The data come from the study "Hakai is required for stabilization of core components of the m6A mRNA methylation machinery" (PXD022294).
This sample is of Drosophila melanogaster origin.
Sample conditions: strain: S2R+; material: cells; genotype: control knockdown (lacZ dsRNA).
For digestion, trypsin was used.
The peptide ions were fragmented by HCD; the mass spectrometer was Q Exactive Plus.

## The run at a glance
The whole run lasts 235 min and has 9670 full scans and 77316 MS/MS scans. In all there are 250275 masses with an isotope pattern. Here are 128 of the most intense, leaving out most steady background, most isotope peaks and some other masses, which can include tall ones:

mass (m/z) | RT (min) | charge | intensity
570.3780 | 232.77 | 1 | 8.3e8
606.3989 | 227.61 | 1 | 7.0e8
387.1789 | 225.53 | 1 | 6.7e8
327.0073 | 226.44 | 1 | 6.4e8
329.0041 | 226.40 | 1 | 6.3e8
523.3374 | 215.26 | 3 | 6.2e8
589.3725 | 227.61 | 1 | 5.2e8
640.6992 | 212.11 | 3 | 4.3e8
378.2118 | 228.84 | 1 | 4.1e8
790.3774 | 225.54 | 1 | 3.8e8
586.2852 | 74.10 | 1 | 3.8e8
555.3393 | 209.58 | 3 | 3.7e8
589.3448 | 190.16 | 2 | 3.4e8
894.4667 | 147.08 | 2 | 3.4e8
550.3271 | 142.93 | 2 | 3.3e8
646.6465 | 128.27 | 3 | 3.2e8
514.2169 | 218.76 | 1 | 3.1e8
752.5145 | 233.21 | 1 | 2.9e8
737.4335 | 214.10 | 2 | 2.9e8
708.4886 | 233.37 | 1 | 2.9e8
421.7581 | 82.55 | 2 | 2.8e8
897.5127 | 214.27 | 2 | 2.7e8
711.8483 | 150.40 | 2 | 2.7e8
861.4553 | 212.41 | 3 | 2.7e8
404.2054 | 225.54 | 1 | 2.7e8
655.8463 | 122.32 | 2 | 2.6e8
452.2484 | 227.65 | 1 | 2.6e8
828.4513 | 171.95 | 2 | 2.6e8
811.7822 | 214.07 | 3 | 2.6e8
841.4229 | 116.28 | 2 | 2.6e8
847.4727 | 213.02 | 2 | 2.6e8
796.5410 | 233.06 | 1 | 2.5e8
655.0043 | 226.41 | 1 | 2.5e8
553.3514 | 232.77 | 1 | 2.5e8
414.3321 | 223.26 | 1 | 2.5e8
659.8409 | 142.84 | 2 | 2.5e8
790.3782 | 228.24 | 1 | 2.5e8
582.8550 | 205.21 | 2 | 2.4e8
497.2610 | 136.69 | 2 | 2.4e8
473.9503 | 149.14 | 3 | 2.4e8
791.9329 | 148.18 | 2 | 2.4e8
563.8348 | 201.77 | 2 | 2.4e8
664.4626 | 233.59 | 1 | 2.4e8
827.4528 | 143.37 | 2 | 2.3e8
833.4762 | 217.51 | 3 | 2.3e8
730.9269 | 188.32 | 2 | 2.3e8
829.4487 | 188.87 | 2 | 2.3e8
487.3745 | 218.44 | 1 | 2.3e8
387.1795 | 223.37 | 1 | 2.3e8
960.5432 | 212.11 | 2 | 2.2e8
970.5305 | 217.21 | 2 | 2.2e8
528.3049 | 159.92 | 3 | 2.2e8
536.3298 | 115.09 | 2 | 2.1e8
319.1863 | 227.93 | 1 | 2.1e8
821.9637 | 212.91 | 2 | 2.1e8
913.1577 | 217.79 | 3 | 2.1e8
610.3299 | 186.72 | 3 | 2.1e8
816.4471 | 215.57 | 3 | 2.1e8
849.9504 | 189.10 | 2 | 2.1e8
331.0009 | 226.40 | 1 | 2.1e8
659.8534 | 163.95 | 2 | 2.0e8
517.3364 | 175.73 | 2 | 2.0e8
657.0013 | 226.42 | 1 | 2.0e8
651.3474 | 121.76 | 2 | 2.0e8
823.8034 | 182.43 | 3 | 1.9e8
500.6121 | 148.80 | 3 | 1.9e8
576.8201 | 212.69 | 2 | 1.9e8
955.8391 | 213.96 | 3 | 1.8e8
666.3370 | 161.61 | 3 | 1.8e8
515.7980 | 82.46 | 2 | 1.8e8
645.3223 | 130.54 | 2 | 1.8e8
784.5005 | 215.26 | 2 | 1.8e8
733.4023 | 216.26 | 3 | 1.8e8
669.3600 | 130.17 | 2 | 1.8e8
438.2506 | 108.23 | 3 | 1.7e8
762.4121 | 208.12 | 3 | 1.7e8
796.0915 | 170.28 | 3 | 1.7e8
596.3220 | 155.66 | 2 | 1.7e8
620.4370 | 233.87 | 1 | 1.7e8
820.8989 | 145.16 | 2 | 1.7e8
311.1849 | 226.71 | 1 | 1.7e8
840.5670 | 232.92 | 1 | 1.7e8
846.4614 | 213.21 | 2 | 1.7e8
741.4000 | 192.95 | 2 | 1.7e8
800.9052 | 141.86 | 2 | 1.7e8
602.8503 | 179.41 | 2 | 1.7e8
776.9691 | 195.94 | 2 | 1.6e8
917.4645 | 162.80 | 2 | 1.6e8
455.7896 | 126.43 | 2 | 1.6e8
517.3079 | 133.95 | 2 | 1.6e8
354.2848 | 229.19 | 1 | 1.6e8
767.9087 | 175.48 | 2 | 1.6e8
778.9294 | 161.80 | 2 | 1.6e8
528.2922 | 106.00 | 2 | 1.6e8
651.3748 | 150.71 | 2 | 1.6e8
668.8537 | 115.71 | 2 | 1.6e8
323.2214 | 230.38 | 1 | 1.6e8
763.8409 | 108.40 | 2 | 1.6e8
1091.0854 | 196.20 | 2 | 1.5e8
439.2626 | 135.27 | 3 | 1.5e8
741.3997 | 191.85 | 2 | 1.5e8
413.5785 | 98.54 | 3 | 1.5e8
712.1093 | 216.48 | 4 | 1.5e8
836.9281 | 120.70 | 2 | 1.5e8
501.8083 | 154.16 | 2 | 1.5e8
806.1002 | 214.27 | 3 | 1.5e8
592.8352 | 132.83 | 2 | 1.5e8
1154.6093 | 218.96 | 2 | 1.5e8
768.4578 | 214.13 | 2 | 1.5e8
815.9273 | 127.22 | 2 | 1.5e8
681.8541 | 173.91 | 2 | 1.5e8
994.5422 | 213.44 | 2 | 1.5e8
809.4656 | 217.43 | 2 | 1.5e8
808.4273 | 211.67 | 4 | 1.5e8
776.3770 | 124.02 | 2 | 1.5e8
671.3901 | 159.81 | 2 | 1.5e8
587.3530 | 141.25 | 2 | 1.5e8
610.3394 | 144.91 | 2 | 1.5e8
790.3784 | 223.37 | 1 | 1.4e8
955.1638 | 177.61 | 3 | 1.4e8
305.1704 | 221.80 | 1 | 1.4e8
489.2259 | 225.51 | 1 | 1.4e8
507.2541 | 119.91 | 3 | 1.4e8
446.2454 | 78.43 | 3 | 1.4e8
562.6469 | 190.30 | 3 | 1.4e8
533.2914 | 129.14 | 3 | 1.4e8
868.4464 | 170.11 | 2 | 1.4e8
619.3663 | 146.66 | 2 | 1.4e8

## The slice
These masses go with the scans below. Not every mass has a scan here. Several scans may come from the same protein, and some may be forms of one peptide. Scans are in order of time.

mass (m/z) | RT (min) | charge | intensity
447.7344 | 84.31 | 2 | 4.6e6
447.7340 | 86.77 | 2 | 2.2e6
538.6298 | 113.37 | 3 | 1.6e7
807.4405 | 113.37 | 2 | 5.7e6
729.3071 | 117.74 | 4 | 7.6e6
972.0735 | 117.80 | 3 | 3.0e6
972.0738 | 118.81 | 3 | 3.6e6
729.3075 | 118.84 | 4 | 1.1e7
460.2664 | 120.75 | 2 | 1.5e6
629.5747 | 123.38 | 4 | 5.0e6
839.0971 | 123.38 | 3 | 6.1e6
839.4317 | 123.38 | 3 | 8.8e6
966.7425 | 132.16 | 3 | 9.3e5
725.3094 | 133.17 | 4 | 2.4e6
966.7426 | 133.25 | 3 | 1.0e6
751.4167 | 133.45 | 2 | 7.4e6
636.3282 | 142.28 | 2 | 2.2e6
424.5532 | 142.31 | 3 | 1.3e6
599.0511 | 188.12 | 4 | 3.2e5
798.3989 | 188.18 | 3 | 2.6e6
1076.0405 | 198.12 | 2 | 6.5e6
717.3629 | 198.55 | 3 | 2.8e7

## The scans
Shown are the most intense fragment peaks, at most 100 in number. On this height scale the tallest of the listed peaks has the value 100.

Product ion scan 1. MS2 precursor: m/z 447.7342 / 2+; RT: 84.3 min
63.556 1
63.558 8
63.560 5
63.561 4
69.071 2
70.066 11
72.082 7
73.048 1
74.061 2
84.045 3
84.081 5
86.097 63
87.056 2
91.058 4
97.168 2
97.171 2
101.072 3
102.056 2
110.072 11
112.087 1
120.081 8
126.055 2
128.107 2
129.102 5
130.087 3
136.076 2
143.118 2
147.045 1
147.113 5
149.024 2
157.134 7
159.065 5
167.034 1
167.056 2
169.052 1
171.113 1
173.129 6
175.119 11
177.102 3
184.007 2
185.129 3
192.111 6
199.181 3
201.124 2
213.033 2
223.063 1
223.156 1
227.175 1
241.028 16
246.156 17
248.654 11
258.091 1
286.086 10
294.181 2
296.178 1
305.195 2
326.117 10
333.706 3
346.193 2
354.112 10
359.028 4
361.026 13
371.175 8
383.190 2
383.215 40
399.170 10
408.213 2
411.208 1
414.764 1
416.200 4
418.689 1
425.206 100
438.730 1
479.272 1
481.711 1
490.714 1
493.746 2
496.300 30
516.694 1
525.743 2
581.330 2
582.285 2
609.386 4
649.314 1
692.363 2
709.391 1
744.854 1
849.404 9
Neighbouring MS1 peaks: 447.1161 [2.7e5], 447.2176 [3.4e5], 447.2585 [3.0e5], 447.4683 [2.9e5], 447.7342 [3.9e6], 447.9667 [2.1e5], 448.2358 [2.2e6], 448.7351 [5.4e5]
Explained peaks: 175.119 (y1 +R), 246.156 (y2 +A), 383.215 (y3 +H), 496.300 (y4 +I), 248.654 (y4 2+), 609.386 (y5 +I), 305.195 (y5 2+), 333.706 (y6 2+ +G), 286.086 (b2 +C(nem)G), 399.170 (b3 +I), 649.314 (b5 +IH), 479.272 (y4-NH3), 258.091 (a2), 371.175 (a3), 438.730 (parent-H2O 2+), 86.097 (immonium L/I), 110.072 (immonium H), 112.087 (immonium R-NH3)
Leading candidate: C(nem)GIIHAR
Posterior probability: 99%

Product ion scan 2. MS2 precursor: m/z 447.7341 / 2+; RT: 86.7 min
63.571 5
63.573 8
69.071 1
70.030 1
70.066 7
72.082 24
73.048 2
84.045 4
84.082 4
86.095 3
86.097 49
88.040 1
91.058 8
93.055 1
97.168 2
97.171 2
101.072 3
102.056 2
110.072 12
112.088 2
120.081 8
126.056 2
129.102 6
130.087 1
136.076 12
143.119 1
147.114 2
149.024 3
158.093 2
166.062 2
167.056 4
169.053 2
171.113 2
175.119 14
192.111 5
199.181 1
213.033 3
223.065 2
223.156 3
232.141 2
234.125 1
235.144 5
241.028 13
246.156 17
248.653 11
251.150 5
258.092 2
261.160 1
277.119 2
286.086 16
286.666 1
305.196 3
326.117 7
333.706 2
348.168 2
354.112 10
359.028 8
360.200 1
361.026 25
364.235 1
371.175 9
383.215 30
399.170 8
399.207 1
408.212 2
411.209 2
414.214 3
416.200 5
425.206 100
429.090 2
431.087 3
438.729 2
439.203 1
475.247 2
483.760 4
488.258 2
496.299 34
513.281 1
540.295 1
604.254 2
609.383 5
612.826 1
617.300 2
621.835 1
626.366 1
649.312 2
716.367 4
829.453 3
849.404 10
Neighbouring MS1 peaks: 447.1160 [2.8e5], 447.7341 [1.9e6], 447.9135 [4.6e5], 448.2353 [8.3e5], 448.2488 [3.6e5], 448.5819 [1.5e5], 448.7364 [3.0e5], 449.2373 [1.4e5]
Same precursor as scan 1, but 2 min later. The peaks in common include scan 1's y1, y2, y3, y4, y4 2+, y5, y5 2+ and y6 2+.
Explained peaks: 175.119 (y1 +R), 246.156 (y2 +A), 383.215 (y3 +H), 496.299 (y4 +I), 248.653 (y4 2+), 609.383 (y5 +I), 305.196 (y5 2+), 333.706 (y6 2+ +G), 286.086 (b2 +C(nem)G), 399.170 (b3 +I), 649.312 (b5 +IH), 158.093 (y1-NH3), 258.092 (a2), 371.175 (a3), 438.729 (parent-H2O 2+), 364.235 (int IIH), 86.097 (immonium L/I), 110.072 (immonium H), 112.088 (immonium R-NH3)
Leading candidate: C(nem)GIIHAR
Posterior probability: 99%
Likely co-fragmented peptide: VYIHIVEQQGR [z=3] - 232.141 (y2), 360.200 (y3), 488.258 (y4), 513.281 (b4), 617.300 (y5), 626.366 (b5), 716.367 (y6), 829.453 (y7)

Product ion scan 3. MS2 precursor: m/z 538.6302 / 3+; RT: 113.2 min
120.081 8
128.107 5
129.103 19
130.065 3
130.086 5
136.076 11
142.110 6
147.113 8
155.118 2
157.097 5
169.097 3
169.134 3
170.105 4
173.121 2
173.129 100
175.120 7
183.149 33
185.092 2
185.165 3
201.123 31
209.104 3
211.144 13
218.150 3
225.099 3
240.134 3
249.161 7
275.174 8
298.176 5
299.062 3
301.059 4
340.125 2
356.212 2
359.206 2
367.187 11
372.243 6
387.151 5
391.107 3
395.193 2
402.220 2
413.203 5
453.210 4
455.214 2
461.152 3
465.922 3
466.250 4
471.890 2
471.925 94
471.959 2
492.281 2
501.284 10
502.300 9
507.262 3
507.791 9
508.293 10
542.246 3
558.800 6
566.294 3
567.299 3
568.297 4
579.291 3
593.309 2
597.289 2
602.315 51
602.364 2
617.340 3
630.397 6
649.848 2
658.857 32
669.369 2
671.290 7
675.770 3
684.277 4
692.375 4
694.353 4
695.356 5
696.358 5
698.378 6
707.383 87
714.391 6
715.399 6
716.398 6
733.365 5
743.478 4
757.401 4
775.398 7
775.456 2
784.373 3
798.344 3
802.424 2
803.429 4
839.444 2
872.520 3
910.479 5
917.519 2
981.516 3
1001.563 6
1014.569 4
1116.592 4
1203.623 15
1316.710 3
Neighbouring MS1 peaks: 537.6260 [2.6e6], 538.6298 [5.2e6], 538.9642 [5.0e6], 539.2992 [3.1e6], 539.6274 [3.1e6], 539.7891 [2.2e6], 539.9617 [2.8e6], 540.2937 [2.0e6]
Explained peaks: 147.113 (y1 +K), 218.150 (y2 +A), 275.174 (y3 +G), 502.300 (y5 +NL), 630.397 (y6 +K), 743.478 (y7 +I), 372.243 (y7 2+), 872.520 (y8 +E), 1001.563 (y9 +E), 501.284 (y9 2+), 1116.592 (y10 +D), 558.800 (y10 2+), 1203.623 (y11 +S), 602.315 (y11 2+), 1316.710 (y12 +L), 658.857 (y12 2+), 707.383 (y13 2+ +P), 471.925 (y13 3+), 201.123 (b2 +TV), 298.176 (b3 +P), 129.103 (y1-H2O), 130.086 (y1-NH3), 492.281 (y9-H2O 2+), 593.309 (y11-H2O 2+), 649.848 (y12-H2O 2+), 698.378 (y13-H2O 2+), 173.129 (a2), 183.149 (int PL-CO), 211.144 (int PL), 413.203 (int PLSD), 461.152 (int SDEE), 542.246 (int PLSDE), 671.290 (int PLSDEE)
Leading candidate: TVPLSDEEIKNLGAK
Posterior probability: 99%

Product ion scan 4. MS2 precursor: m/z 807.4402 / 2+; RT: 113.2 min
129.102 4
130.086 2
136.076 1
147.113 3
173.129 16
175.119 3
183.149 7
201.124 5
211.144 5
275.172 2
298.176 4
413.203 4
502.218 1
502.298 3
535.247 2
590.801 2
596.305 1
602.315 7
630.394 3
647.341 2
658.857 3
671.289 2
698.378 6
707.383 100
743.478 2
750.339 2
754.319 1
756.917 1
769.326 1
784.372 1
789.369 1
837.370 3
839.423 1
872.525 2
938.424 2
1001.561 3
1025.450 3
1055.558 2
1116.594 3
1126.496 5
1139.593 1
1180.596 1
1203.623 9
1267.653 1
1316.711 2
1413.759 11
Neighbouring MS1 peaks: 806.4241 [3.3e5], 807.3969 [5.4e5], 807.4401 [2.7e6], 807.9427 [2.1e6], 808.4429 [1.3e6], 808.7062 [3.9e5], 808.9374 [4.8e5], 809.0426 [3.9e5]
The same neutral mass as scan 3, at another charge and at about the same time. Shared peaks include that scan's y8, y9, y10, y11, y11 2+, y12, y12 2+ and y13 2+.
Explained peaks: 147.113 (y1 +K), 275.172 (y3 +GA), 502.298 (y5 +NL), 630.394 (y6 +K), 743.478 (y7 +I), 872.525 (y8 +E), 1001.561 (y9 +E), 1116.594 (y10 +D), 1203.623 (y11 +S), 602.315 (y11 2+), 1316.711 (y12 +L), 658.857 (y12 2+), 1413.759 (y13 +P), 707.383 (y13 2+), 756.917 (y14 2+ +V), 201.124 (b2 +TV), 298.176 (b3 +P), 129.102 (y1-H2O), 130.086 (y1-NH3), 698.378 (y13-H2O 2+), 173.129 (a2), 183.149 (int PL-CO), 211.144 (int PL), 413.203 (int PLSD), 671.289 (int PLSDEE)
Leading candidate: TVPLSDEEIKNLGAK
Posterior probability: 99%

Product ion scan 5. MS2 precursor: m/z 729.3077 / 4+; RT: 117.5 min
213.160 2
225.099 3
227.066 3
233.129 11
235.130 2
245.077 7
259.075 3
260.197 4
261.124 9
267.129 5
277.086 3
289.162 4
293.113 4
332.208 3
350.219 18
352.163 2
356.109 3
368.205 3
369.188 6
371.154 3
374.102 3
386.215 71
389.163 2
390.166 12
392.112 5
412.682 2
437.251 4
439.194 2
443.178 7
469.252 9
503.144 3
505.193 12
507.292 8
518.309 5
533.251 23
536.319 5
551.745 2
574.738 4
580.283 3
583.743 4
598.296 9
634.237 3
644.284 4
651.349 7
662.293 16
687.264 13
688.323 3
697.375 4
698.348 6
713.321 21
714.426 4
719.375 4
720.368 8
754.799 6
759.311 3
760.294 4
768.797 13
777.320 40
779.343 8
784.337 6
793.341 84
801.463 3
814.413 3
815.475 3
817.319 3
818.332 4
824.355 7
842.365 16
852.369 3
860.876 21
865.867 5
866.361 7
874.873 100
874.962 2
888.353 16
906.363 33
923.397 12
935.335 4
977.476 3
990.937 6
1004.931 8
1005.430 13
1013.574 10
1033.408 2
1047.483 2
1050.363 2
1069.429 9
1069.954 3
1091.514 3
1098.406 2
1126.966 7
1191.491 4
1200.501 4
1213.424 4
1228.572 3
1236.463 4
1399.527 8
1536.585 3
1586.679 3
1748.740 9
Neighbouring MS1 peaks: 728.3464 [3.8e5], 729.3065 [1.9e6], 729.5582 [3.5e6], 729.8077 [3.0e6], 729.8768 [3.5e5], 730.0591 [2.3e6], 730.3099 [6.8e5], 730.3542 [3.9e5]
Explained peaks: 289.162 (y2 +NR), 386.215 (y3 +P), 533.251 (y4 +M(ox)), 267.129 (y4 2+), 662.293 (y5 +E), 777.320 (y6 +D), 389.163 (y6 2+), 906.363 (y7 +E), 1069.429 (y8 +Y), 583.743 (y9 2+ +P), 213.160 (b2 +IV), 350.219 (b3 +H), 437.251 (b4 +S), 536.319 (b5 +V), 651.349 (b6 +D), 814.413 (b7 +Y), 977.476 (b8 +Y), 1091.514 (b9 +N), 1228.572 (b10 +H), 793.341 (b12 2+ +C(nem)E), 1748.740 (b13 +Y), 874.873 (b13 2+), 923.397 (b14 2+ +P), 1004.931 (b15 2+ +Y), 1126.966 (b17 2+ +ED), 1191.491 (b18 2+ +E), 368.205 (y3-H2O), 369.188 (y3-NH3), 469.252 (y4-CH4SO), 235.130 (y4-CH4SO 2+), 598.296 (y5-CH4SO), 644.284 (y5-H2O), 713.321 (y6-CH4SO), 759.311 (y6-H2O), 760.294 (y6-NH3), 842.365 (y7-CH4SO), 888.353 (y7-H2O), 1005.430 (y8-CH4SO), 551.745 (y9-CH4SO 2+), 574.738 (y9-H2O 2+), 332.208 (b3-H2O), 518.309 (b5-H2O), 784.337 (b12-H2O 2+), 865.867 (b13-H2O 2+), 866.361 (b13-NH3 2+), 225.099 (int HS), 227.066 (int ED-H2O), 233.129 (int YP-CO), 245.077 (int ED), 259.075 (int EM(ox)-H2O), 261.124 (int YP), 277.086 (int EM(ox)), 293.113 (int EY), 374.102 (int DEM(ox)-H2O), 390.166 (int EYP), 392.112 (int DEM(ox)), 439.194 (int HSVD), 505.193 (int PYED), 634.237 (int PYEDE)
Leading candidate: IVHSVDYYNHC(nem)EYPYEDEM(ox)PNR
Posterior probability: 99%

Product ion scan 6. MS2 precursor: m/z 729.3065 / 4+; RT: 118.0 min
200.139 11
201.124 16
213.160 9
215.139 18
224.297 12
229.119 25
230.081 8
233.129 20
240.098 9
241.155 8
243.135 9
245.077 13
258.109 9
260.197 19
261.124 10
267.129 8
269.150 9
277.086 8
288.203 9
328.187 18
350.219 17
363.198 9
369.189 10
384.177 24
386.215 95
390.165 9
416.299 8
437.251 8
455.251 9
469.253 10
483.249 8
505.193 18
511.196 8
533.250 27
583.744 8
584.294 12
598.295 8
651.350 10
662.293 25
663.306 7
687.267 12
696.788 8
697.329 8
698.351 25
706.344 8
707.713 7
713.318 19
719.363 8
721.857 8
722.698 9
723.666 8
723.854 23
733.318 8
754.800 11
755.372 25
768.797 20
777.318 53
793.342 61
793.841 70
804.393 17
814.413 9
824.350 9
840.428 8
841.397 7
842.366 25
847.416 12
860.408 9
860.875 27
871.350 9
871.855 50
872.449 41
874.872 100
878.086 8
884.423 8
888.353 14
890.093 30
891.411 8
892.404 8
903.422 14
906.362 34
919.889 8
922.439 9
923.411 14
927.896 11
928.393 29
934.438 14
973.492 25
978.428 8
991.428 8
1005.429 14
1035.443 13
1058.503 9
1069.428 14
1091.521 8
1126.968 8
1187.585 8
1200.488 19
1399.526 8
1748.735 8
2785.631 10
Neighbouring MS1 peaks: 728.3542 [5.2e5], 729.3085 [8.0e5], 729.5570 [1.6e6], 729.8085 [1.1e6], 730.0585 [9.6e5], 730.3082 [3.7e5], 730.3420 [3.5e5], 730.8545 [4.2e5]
The same precursor as scan 5 and at about the same time. The peaks in common include scan 5's y3, y4, y4 2+, y5, y6, y7, y8 and y9 2+.
Explained peaks: 386.215 (y3 +PNR), 533.250 (y4 +M(ox)), 267.129 (y4 2+), 662.293 (y5 +E), 777.318 (y6 +D), 906.362 (y7 +E), 1069.428 (y8 +Y), 583.744 (y9 2+ +P), 213.160 (b2 +IV), 350.219 (b3 +H), 437.251 (b4 +S), 651.350 (b6 +VD), 814.413 (b7 +Y), 1091.521 (b9 +YN), 793.342 (b12 2+ +HC(nem)E), 1748.735 (b13 +Y), 874.872 (b13 2+), 1126.968 (b17 2+), 369.189 (y3-NH3), 469.253 (y4-CH4SO), 598.295 (y5-CH4SO), 713.318 (y6-CH4SO), 842.366 (y7-CH4SO), 888.353 (y7-H2O), 1005.429 (y8-CH4SO), 390.165 (int EYP), 505.193 (int PYED), 793.841 (b12 2+ isotope)
Leading candidate: IVHSVDYYNHC(nem)EYPYEDEM(ox)PNR
Posterior probability: 99%

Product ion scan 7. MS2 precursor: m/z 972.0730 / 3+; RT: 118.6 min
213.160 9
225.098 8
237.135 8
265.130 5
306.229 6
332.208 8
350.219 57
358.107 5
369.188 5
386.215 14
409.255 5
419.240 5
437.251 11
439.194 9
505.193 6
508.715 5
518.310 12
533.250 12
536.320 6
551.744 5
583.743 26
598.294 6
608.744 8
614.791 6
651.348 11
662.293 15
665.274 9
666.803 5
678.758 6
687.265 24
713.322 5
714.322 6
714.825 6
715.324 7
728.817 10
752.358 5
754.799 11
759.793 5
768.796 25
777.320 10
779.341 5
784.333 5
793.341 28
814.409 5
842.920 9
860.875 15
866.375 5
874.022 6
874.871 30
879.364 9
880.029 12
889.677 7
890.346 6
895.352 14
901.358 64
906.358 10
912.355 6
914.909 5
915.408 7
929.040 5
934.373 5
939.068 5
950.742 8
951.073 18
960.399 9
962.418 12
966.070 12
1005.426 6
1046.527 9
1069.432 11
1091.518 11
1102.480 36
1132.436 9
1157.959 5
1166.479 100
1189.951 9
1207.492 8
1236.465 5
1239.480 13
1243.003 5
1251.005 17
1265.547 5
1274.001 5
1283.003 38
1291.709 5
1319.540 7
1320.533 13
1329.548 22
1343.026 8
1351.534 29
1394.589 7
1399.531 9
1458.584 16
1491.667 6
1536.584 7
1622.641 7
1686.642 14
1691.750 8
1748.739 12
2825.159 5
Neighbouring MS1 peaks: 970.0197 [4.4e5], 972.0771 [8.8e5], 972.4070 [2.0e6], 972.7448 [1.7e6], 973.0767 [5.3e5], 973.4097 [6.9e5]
The same neutral mass as scan 6, in a different charge state. The peaks in common include scan 6's b13 2+, y3, y4, y5, y6, y7, y8 and y9 2+.
Explained peaks: 386.215 (y3 +PNR), 533.250 (y4 +M(ox)), 662.293 (y5 +E), 777.320 (y6 +D), 906.358 (y7 +E), 1069.432 (y8 +Y), 1166.479 (y9 +P), 583.743 (y9 2+), 1329.548 (y10 +Y), 665.274 (y10 2+), 1458.584 (y11 +E), 1686.642 (y12 +C(nem)), 912.355 (y13 2+ +H), 1132.436 (y16 2+ +YYN), 1189.951 (y17 2+ +D), 1239.480 (y18 2+ +V), 1283.003 (y19 2+ +S), 1351.534 (y20 2+ +H), 901.358 (y20 3+), 213.160 (b2 +IV), 350.219 (b3 +H), 437.251 (b4 +S), 536.320 (b5 +V), 651.348 (b6 +D), 814.409 (b7 +Y), 1091.518 (b9 +YN), 614.791 (b10 2+ +H), 728.817 (b11 2+ +C(nem)), 793.341 (b12 2+ +E), 1748.739 (b13 +Y), 874.871 (b13 2+), 369.188 (y3-NH3), 598.294 (y5-CH4SO), 713.322 (y6-CH4SO), 1005.426 (y8-CH4SO), 1102.480 (y9-CH4SO), 551.744 (y9-CH4SO 2+), 1265.547 (y10-CH4SO), 1394.589 (y11-CH4SO), 1622.641 (y12-CH4SO), 1157.959 (y17-CH4SO 2+), 1207.492 (y18-CH4SO 2+), 1251.005 (y19-CH4SO 2+), 1274.001 (y19-H2O 2+), 1319.540 (y20-CH4SO 2+), 1343.026 (y20-NH3 2+), 332.208 (b3-H2O), 419.240 (b4-H2O), 518.310 (b5-H2O), 784.333 (b12-H2O 2+), 409.255 (a4), 950.742 (parent-CH4SO 3+), 966.070 (parent-H2O 3+), 225.098 (int HS), 237.135 (int VH), 358.107 (int C(nem)E), 439.194 (int HSVD), 505.193 (int PYED), 951.073 (parent-CH4SO 3+ isotope)
Leading candidate: IVHSVDYYNHC(nem)EYPYEDEM(ox)PNR
Posterior probability: 99%

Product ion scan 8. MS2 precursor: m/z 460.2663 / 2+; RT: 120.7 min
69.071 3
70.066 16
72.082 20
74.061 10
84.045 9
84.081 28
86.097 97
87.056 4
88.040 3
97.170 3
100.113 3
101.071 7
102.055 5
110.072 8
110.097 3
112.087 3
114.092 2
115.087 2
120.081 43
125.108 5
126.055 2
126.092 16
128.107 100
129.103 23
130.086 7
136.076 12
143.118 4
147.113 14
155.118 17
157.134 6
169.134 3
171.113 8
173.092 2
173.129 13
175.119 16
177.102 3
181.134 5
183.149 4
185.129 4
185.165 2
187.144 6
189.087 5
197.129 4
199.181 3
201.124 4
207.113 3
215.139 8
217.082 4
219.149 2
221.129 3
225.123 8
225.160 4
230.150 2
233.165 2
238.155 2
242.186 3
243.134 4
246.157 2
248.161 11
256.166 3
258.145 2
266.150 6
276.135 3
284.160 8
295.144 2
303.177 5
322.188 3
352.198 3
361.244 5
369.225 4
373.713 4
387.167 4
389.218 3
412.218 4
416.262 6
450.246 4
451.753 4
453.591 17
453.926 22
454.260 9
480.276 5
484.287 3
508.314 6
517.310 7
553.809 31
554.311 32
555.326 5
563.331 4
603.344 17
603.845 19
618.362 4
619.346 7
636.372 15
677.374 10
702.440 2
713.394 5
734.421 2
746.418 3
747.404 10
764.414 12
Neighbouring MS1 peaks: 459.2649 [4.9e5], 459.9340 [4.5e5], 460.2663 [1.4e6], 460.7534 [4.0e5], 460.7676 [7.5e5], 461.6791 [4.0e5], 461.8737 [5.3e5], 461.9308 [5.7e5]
Explained peaks: 147.113 (y1 +K), 248.161 (y2 +T), 361.244 (y3 +L), 508.314 (y4 +F), 636.372 (y5 +Q), 284.160 (b2 +(ac)-LQ), 412.218 (b3 +Q), 129.103 (y1-H2O), 130.086 (y1-NH3), 230.150 (y2-H2O), 618.362 (y5-H2O), 619.346 (y5-NH3), 746.418 (y6-H2O), 747.404 (y6-NH3), 373.713 (y6-H2O 2+), 266.150 (b2-H2O), 128.107 (a1), 256.166 (a2), 451.753 (parent-NH3 2+), 389.218 (int QFL), 74.061 (immonium T), 84.045 (immonium Q-NH3), 84.081 (immonium K-NH3), 86.097 (immonium L/I), 101.071 (immonium Q), 120.081 (immonium F)
Leading candidate: (ac)-LQQFLTK
Posterior probability: 75%
Could also be: other 25%

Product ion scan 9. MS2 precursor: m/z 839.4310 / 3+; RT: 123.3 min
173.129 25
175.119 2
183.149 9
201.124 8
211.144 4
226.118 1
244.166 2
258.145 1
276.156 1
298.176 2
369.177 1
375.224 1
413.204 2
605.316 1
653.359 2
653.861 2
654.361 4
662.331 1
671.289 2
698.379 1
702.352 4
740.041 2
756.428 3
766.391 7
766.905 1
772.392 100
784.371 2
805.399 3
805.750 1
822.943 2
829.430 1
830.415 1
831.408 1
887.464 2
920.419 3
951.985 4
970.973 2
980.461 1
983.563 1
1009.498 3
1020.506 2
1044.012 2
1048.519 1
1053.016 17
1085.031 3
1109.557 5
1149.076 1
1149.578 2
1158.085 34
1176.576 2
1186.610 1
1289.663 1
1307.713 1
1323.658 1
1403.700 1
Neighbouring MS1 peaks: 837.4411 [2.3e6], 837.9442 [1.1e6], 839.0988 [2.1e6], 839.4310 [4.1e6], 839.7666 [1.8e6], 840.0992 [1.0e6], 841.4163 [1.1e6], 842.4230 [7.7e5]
Explained peaks: 276.156 (y2 +EK), 375.224 (y3 +V), 605.316 (y5 +TE), 805.399 (y7 +AE), 920.419 (y8 +D), 1048.519 (y9 +K), 1176.576 (y11 +GA), 1289.663 (y12 +L), 1403.700 (y13 +N), 702.352 (y13 2+), 822.943 (y15 2+ +IK), 887.464 (y16 2+ +E), 951.985 (y17 2+ +E), 1009.498 (y18 2+ +D), 1053.016 (y19 2+ +S), 1109.557 (y20 2+ +L), 740.041 (y20 3+), 1158.085 (y21 2+ +P), 772.392 (y21 3+), 201.124 (b2 +TV), 298.176 (b3 +P), 258.145 (y2-H2O), 1044.012 (y19-H2O 2+), 1149.076 (y21-H2O 2+), 1149.578 (y21-NH3 2+), 173.129 (a2), 183.149 (int PL-CO), 211.144 (int PL), 413.204 (int PLSD), 671.289 (int PLSDEE)
Leading candidate: TVPLSDEEIKNLGAKDAETEVEK with an M+1 precursor
Posterior probability: 99%

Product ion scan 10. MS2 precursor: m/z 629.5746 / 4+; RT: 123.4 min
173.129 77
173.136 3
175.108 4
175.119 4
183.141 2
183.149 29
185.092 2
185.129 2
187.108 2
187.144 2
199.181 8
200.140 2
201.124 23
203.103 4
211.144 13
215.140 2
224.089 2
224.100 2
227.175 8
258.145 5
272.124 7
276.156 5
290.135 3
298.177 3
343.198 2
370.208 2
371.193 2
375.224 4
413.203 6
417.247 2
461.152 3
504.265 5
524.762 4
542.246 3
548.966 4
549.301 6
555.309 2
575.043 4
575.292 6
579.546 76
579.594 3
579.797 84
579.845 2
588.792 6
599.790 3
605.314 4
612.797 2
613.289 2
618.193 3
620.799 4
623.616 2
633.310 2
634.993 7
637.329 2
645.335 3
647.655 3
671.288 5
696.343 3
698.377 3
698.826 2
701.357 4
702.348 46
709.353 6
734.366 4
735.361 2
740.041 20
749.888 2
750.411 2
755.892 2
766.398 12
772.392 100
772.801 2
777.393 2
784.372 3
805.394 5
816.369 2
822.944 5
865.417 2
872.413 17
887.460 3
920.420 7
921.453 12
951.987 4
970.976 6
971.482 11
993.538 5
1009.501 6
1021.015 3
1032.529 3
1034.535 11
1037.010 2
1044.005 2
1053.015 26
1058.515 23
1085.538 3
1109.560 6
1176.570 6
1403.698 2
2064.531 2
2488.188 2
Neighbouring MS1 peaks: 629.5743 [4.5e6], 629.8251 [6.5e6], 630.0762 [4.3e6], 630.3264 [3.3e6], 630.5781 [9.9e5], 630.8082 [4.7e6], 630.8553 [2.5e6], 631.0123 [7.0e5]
Compared with scan 3, this peptide measures about 901.40 Da heavier. The peaks in common include scan 3's b2 and b3. Shifted by that mass, divided by the ion's charge: scan 3's y3 to 1176.570 (y11 here), y5 to 1403.698 (y13 here), y7 2+ to 822.944 (y15 2+ here), y9 2+ to 951.987 (y17 2+ here), y10 2+ to 1009.501 (y18 2+ here).
Explained peaks: 276.156 (y2 +EK), 375.224 (y3 +V), 504.265 (y4 +E), 605.314 (y5 +T), 805.394 (y7 +AE), 920.420 (y8 +D), 524.762 (y9 2+ +K), 1176.570 (y11 +GA), 588.792 (y11 2+), 645.335 (y12 2+ +L), 1403.698 (y13 +N), 702.348 (y13 2+), 766.398 (y14 2+ +K), 822.944 (y15 2+ +I), 548.966 (y15 3+), 887.460 (y16 2+ +E), 951.987 (y17 2+ +E), 634.993 (y17 3+), 1009.501 (y18 2+ +D), 1053.015 (y19 2+ +S), 1109.560 (y20 2+ +L), 740.041 (y20 3+), 772.392 (y21 3+ +P), 579.546 (y21 4+), 201.124 (b2 +TV), 298.177 (b3 +P), 258.145 (y2-H2O), 1044.005 (y19-H2O 2+), 173.129 (a2), 183.149 (int PL-CO), 200.140 (int AK), 211.144 (int PL), 413.203 (int PLSD), 461.152 (int SDEE), 542.246 (int PLSDE), 671.288 (int PLSDEE), 549.301 (y15 3+ isotope), 579.797 (y21 4+ isotope)
Leading candidate: TVPLSDEEIKNLGAKDAETEVEK
Posterior probability: 99%

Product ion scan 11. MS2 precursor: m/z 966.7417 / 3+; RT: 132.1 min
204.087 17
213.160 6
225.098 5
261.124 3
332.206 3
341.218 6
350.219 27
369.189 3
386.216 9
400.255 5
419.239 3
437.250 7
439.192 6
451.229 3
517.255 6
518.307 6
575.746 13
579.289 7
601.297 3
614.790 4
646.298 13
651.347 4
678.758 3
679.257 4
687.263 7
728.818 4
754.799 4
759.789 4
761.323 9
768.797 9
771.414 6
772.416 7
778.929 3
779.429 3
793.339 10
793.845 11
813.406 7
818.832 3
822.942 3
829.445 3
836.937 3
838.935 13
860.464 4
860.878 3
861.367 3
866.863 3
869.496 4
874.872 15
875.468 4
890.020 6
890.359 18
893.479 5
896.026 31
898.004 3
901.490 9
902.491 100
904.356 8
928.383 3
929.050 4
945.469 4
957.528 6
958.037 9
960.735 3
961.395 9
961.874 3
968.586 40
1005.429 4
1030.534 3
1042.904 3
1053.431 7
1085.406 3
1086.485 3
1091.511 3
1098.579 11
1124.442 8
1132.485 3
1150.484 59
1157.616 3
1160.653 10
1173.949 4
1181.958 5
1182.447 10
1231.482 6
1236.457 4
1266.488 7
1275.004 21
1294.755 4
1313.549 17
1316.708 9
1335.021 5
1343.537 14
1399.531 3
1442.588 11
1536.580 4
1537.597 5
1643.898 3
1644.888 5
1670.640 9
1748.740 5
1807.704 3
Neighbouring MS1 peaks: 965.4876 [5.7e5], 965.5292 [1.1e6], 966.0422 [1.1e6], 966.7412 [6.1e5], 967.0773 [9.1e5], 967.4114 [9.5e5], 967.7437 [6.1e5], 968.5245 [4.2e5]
Relative to scan 6, the neutral mass is about 15.99 Da lighter. Recurring here: scan 6's b3, b4, b6, b9, b12 2+, b13, b13 2+ and y3. Shifted by that mass: that scan's y4 to 517.255, y5 to 646.298, y6 to 761.323, y7 to 890.359, y8 to 1053.431.
Explained peaks: 386.216 (y3 +PNR), 517.255 (y4 +M), 646.298 (y5 +E), 761.323 (y6 +D), 890.359 (y7 +E), 1053.431 (y8 +Y), 1150.484 (y9 +P), 575.746 (y9 2+), 1313.549 (y10 +Y), 1442.588 (y11 +E), 1670.640 (y12 +C(nem)), 1807.704 (y13 +H), 904.356 (y13 2+), 1042.904 (y15 2+ +YN), 1124.442 (y16 2+ +Y), 1181.958 (y17 2+ +D), 1231.482 (y18 2+ +V), 1275.004 (y19 2+ +S), 1343.537 (y20 2+ +H), 896.026 (y20 3+), 929.050 (y21 3+ +V), 213.160 (b2 +IV), 350.219 (b3 +H), 437.250 (b4 +S), 651.347 (b6 +VD), 1091.511 (b9 +YYN), 614.790 (b10 2+ +H), 728.818 (b11 2+ +C(nem)), 793.339 (b12 2+ +E), 1748.740 (b13 +Y), 874.872 (b13 2+), 369.189 (y3-NH3), 1132.485 (y9-H2O), 1266.488 (y19-NH3 2+), 1335.021 (y20-NH3 2+), 332.206 (b3-H2O), 419.239 (b4-H2O), 518.307 (b5-H2O), 960.735 (parent-H2O 3+), 225.098 (int HS), 261.124 (int YP), 439.192 (int HSVD), 793.845 (b12 2+ isotope)
Leading candidate: IVHSVDYYNHC(nem)EYPYEDEMPNR
Posterior probability: 99%

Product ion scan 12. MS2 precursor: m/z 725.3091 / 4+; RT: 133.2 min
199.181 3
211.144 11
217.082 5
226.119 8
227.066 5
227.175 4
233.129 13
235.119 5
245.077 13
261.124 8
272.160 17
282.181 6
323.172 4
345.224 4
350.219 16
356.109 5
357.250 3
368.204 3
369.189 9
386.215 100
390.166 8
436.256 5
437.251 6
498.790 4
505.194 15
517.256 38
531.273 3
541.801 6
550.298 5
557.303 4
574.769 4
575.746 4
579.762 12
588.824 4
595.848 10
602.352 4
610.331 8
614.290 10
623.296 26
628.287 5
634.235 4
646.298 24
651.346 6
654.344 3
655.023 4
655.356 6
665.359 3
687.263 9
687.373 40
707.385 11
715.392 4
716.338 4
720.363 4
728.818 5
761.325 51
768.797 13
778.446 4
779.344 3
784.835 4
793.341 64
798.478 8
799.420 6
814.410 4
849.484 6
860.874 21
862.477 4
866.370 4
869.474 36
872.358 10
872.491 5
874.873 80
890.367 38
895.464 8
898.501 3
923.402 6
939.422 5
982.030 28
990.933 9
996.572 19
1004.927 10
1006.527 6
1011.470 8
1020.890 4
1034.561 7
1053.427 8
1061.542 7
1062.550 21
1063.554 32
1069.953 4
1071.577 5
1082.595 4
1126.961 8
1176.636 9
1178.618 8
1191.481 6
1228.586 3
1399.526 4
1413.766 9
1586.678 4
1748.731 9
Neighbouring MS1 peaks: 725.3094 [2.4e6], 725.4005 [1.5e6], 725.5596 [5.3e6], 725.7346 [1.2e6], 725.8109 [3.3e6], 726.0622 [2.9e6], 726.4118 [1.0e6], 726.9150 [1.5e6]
Same neutral mass as scan 11, in a different charge state. Recurring here: scan 11's b13 2+, y3, y4, y5, y6, y7, y8 and y9 2+.
Explained peaks: 386.215 (y3 +PNR), 517.256 (y4 +M), 646.298 (y5 +E), 761.325 (y6 +D), 890.367 (y7 +E), 1053.427 (y8 +Y), 575.746 (y9 2+ +P), 350.219 (b3 +IVH), 437.251 (b4 +S), 651.346 (b6 +VD), 814.410 (b7 +Y), 1228.586 (b10 +YNH), 728.818 (b11 2+ +C(nem)), 793.341 (b12 2+ +E), 1748.731 (b13 +Y), 874.873 (b13 2+), 923.402 (b14 2+ +P), 1004.927 (b15 2+ +Y), 1126.961 (b17 2+ +ED), 1191.481 (b18 2+ +E), 368.204 (y3-H2O), 369.189 (y3-NH3), 628.287 (y5-H2O), 872.358 (y7-H2O), 784.835 (b12-NH3 2+), 217.082 (int ED-CO), 227.066 (int ED-H2O), 233.129 (int YP-CO), 245.077 (int ED), 261.124 (int YP), 390.166 (int EYP), 505.194 (int PYED), 634.235 (int PYEDE)
Leading candidate: IVHSVDYYNHC(nem)EYPYEDEMPNR
Posterior probability: 99%

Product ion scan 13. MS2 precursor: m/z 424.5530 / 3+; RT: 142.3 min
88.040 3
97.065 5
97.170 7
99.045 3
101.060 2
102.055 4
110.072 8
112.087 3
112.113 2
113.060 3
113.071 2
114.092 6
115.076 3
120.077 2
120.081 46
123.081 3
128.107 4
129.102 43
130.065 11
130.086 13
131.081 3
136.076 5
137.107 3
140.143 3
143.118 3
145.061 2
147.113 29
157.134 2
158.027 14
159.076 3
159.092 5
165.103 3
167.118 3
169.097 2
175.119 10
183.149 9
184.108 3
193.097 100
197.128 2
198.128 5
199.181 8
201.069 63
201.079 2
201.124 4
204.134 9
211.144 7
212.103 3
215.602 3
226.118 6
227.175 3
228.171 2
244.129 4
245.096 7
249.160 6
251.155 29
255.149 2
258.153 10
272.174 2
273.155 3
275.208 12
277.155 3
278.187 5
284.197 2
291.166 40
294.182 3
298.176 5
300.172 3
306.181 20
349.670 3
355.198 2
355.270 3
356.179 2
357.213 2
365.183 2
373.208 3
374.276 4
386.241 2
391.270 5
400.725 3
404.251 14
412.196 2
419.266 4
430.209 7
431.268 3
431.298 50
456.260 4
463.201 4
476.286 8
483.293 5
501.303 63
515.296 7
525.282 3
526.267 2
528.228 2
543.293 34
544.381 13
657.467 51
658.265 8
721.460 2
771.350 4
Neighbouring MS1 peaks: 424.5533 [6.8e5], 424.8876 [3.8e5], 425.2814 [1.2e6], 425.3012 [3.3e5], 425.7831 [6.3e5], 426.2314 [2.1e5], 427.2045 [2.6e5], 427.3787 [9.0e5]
Explained peaks: 147.113 (y1 +K), 204.134 (y2 +G), 291.166 (y3 +S), 404.251 (y4 +L), 501.303 (y5 +P), 251.155 (y5 2+), 365.183 (y6 2+ +C(nem)), 244.129 (b2 +DK), 430.209 (b3 +W), 543.293 (b4 +L), 771.350 (b5 +C(nem)), 129.102 (y1-H2O), 130.086 (y1-NH3), 273.155 (y3-H2O), 386.241 (y4-H2O), 483.293 (y5-H2O), 356.179 (y6-H2O 2+), 226.118 (b2-H2O), 412.196 (b3-H2O), 525.282 (b4-H2O), 526.267 (b4-NH3), 88.040 (a1), 515.296 (a4), 298.176 (int PLS), 355.198 (int PLSG), 528.228 (int WLC(nem)), 159.092 (immonium W)
Leading candidate: DKWLC(nem)PLSGK
Posterior probability: 99%

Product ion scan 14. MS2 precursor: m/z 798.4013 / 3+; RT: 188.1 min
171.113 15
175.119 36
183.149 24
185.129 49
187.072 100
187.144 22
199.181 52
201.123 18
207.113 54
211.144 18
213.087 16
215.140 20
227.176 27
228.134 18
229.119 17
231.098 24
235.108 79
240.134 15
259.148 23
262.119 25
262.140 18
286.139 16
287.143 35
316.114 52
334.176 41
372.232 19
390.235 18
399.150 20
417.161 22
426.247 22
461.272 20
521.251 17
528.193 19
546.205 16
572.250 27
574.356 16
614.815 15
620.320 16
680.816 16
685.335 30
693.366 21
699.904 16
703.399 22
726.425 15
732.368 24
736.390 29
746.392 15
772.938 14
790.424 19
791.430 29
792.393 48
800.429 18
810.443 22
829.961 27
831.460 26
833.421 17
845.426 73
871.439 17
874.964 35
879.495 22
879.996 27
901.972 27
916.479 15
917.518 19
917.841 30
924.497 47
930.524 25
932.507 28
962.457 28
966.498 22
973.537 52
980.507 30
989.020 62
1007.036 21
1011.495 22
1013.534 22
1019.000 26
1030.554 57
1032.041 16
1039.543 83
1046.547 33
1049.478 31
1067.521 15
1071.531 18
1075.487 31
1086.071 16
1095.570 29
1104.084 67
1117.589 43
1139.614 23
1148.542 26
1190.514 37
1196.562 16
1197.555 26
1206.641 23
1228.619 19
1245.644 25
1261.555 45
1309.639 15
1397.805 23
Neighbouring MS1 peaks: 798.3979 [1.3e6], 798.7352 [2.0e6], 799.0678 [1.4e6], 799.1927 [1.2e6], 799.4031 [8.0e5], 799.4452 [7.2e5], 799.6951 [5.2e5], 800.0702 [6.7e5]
Explained peaks: 262.140 (y2 +DK), 390.235 (y3 +K), 461.272 (y4 +A), 574.356 (y5 +L), 703.399 (y6 +E), 831.460 (y7 +Q), 932.507 (y8 +T), 1046.547 (y9 +N), 1117.589 (y10 +A), 1245.644 (y11 +Q), 746.392 (y13 2+ +FV), 810.443 (y14 2+ +K), 874.964 (y15 2+ +E), 924.497 (y16 2+ +V), 989.020 (y17 2+ +E), 1039.543 (y18 2+ +T), 693.366 (y18 3+), 187.072 (b2 +DA), 316.114 (b3 +E), 417.161 (b4 +T), 546.205 (b5 +E), 1049.478 (b9), 1148.542 (b10 +V), 1228.619 (y11-NH3), 614.815 (y11-NH3 2+), 980.507 (y17-NH3 2+), 399.150 (b4-H2O), 528.193 (b5-H2O), 792.393 (parent-H2O 3+)
Leading candidate: DAETEVEKFVQANTQELAKDK
Posterior probability: 99%

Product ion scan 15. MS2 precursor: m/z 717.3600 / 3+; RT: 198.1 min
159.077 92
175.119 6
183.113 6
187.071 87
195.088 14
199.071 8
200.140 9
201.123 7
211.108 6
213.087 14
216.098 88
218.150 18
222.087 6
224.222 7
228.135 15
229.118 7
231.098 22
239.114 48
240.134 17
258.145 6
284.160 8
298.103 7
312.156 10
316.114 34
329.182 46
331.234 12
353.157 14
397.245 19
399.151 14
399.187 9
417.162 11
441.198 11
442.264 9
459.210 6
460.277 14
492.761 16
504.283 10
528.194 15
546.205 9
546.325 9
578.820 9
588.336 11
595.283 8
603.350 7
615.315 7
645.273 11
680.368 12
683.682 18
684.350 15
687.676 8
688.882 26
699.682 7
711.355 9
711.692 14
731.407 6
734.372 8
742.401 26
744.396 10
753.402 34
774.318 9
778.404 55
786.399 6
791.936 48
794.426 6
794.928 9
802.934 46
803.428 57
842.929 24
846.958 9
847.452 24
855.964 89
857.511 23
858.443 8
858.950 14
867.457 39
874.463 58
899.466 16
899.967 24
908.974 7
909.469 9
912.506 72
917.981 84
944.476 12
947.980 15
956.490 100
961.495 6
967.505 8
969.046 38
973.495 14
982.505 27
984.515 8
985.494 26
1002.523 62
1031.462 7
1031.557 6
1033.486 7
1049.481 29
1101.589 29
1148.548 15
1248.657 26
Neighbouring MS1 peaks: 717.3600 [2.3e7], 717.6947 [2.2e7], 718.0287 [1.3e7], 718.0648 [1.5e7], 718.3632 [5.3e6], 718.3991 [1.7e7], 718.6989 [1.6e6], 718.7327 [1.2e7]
Compared with scan 14, this peptide measures about 243.12 Da lighter. Shared peaks include scan 14's b2, b3, b4, b5, b9 and b10. Moved by the same mass: that scan's y4 to 218.150 (y2 here), y5 to 331.234 (y3 here), y6 to 460.277 (y4 here), y7 to 588.336 (y5 here), y9 to 803.428 (y7 here).
Explained peaks: 218.150 (y2 +AK), 331.234 (y3 +L), 460.277 (y4 +E), 588.336 (y5 +Q), 803.428 (y7 +NT), 874.463 (y8 +A), 1002.523 (y9 +Q), 1101.589 (y10 +V), 1248.657 (y11 +F), 688.882 (y12 2+ +K), 753.402 (y13 2+ +E), 802.934 (y14 2+ +V), 867.457 (y15 2+ +E), 917.981 (y16 2+ +T), 982.505 (y17 2+ +E), 187.071 (b2 +DA), 316.114 (b3 +E), 417.162 (b4 +T), 546.205 (b5 +E), 645.273 (b6 +V), 774.318 (b7 +E), 1049.481 (b9 +KF), 1148.548 (b10 +V), 200.140 (y2-H2O), 201.123 (y2-NH3), 442.264 (y4-H2O), 786.399 (y7-NH3), 984.515 (y9-H2O), 985.494 (y9-NH3), 492.761 (y9-H2O 2+), 680.368 (y12-NH3 2+), 744.396 (y13-H2O 2+), 794.426 (y14-NH3 2+), 858.950 (y15-NH3 2+), 908.974 (y16-H2O 2+), 909.469 (y16-NH3 2+), 973.495 (y17-H2O 2+), 298.103 (b3-H2O), 399.151 (b4-H2O), 528.194 (b5-H2O), 1031.462 (b9-H2O), 159.077 (a2), 711.355 (parent-H2O 3+), 211.108 (int EV-H2O), 213.087 (int ET-H2O), 216.098 (int NT), 228.135 (int VQ), 229.118 (int EV), 231.098 (int ET), 240.134 (int EK-H2O), 258.145 (int EK), 459.210 (int ETEV), 504.283 (int VEKF), 711.692 (parent-H2O 3+ isotope), 794.928 (y14-NH3 2+ isotope)
Leading candidate: DAETEVEKFVQANTQELAK
Posterior probability: 99%

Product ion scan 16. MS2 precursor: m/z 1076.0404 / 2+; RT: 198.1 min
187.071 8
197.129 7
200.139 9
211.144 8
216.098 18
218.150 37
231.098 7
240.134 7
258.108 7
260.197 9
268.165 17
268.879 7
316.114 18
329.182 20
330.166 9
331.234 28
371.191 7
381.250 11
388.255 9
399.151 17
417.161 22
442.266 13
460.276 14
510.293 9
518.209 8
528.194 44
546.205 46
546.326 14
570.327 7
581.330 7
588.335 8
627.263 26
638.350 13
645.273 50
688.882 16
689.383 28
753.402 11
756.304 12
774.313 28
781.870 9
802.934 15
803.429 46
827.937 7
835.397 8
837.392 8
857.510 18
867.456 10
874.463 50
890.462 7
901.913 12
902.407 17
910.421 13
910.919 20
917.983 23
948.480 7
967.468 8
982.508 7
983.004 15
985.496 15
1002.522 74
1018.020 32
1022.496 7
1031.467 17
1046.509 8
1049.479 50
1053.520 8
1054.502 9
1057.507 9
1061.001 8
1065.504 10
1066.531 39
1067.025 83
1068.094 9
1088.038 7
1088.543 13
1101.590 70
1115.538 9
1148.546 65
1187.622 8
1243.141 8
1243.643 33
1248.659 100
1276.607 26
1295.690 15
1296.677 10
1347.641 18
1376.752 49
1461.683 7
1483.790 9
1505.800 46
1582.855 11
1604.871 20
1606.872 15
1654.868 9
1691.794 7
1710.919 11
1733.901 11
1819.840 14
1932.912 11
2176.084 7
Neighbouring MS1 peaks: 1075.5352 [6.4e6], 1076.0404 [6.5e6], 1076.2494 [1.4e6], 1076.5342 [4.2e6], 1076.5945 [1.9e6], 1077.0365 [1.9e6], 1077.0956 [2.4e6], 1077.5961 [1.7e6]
Explained peaks: 218.150 (y2 +AK), 331.234 (y3 +L), 460.276 (y4 +E), 588.335 (y5 +Q), 689.383 (y6 +T), 803.429 (y7 +N), 874.463 (y8 +A), 1002.522 (y9 +Q), 1101.590 (y10 +V), 1248.659 (y11 +F), 1376.752 (y12 +K), 688.882 (y12 2+), 1505.800 (y13 +E), 753.402 (y13 2+), 1604.871 (y14 +V), 802.934 (y14 2+), 1733.901 (y15 +E), 867.456 (y15 2+), 917.983 (y16 2+ +T), 982.508 (y17 2+ +E), 1018.020 (y18 2+ +A), 187.071 (b2 +DA), 316.114 (b3 +E), 417.161 (b4 +T), 546.205 (b5 +E), 645.273 (b6 +V), 774.313 (b7 +E), 902.407 (b8 +K), 1049.479 (b9 +F), 1148.546 (b10 +V), 1276.607 (b11 +Q), 1347.641 (b12 +A), 1461.683 (b13 +N), 781.870 (b14 2+ +T), 1819.840 (b16 +QE), 910.421 (b16 2+), 1932.912 (b17 +L), 200.139 (y2-H2O), 442.266 (y4-H2O), 570.327 (y5-H2O), 985.496 (y9-NH3), 399.151 (b4-H2O), 528.194 (b5-H2O), 627.263 (b6-H2O), 756.304 (b7-H2O), 1031.467 (b9-H2O), 837.392 (b15-NH3 2+), 901.913 (b16-NH3 2+), 518.209 (a5), 1066.531 (parent-H2O 2+), 1067.025 (parent-NH3 2+), 216.098 (int NT), 231.098 (int ET), 258.108 (int QE), 330.166 (int TEV), 371.191 (int QEL), 910.919 (b16 2+ isotope), 983.004 (y17 2+ isotope)
Leading candidate: DAETEVEKFVQANTQELAK with an M+1 precursor
Posterior probability: 99%

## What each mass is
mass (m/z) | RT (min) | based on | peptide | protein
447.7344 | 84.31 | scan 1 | C(nem)GIIHAR | Ars2
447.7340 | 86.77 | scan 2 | C(nem)GIIHAR | Ars2
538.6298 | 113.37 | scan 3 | TVPLSDEEIKNLGAK | Ars2
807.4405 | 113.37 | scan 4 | TVPLSDEEIKNLGAK | Ars2
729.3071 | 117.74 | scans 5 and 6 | IVHSVDYYNHC(nem)EYPYEDEM(ox)PNR | Ars2
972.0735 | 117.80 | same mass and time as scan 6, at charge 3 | IVHSVDYYNHC(nem)EYPYEDEM(ox)PNR | Ars2
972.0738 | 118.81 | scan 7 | IVHSVDYYNHC(nem)EYPYEDEM(ox)PNR | Ars2
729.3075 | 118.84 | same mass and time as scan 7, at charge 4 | IVHSVDYYNHC(nem)EYPYEDEM(ox)PNR | Ars2
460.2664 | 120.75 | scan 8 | (ac)-LQQFLTK (uncertain) | Ars2, if the peptide is right
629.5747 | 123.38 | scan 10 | TVPLSDEEIKNLGAKDAETEVEK | Ars2
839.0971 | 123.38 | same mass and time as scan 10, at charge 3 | TVPLSDEEIKNLGAKDAETEVEK | Ars2
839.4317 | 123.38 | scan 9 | TVPLSDEEIKNLGAKDAETEVEK with an M+1 precursor | Ars2
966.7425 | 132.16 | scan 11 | IVHSVDYYNHC(nem)EYPYEDEMPNR | Ars2
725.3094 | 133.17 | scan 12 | IVHSVDYYNHC(nem)EYPYEDEMPNR | Ars2
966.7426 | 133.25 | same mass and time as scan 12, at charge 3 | IVHSVDYYNHC(nem)EYPYEDEMPNR | Ars2
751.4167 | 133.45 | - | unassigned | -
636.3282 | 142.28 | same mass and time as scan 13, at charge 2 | DKWLC(nem)PLSGK | Ars2
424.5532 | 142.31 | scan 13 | DKWLC(nem)PLSGK | Ars2
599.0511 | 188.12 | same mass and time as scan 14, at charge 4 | DAETEVEKFVQANTQELAKDK | Ars2
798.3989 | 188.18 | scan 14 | DAETEVEKFVQANTQELAKDK | Ars2
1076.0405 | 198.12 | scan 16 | DAETEVEKFVQANTQELAK with an M+1 precursor | Ars2
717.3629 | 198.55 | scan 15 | DAETEVEKFVQANTQELAK | Ars2

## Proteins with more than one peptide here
- Scans 1, 2, 3, 4, 5, 6, 7, 9, 10, 11, 12, 13, 14, 15 and 16: 7 peptides of Serrate RNA effector molecule homolog (Ars2, Q9V9K7). These scans cover residues 718-746 and 776-819 of its 943 residues. Scan 8 may belong here too.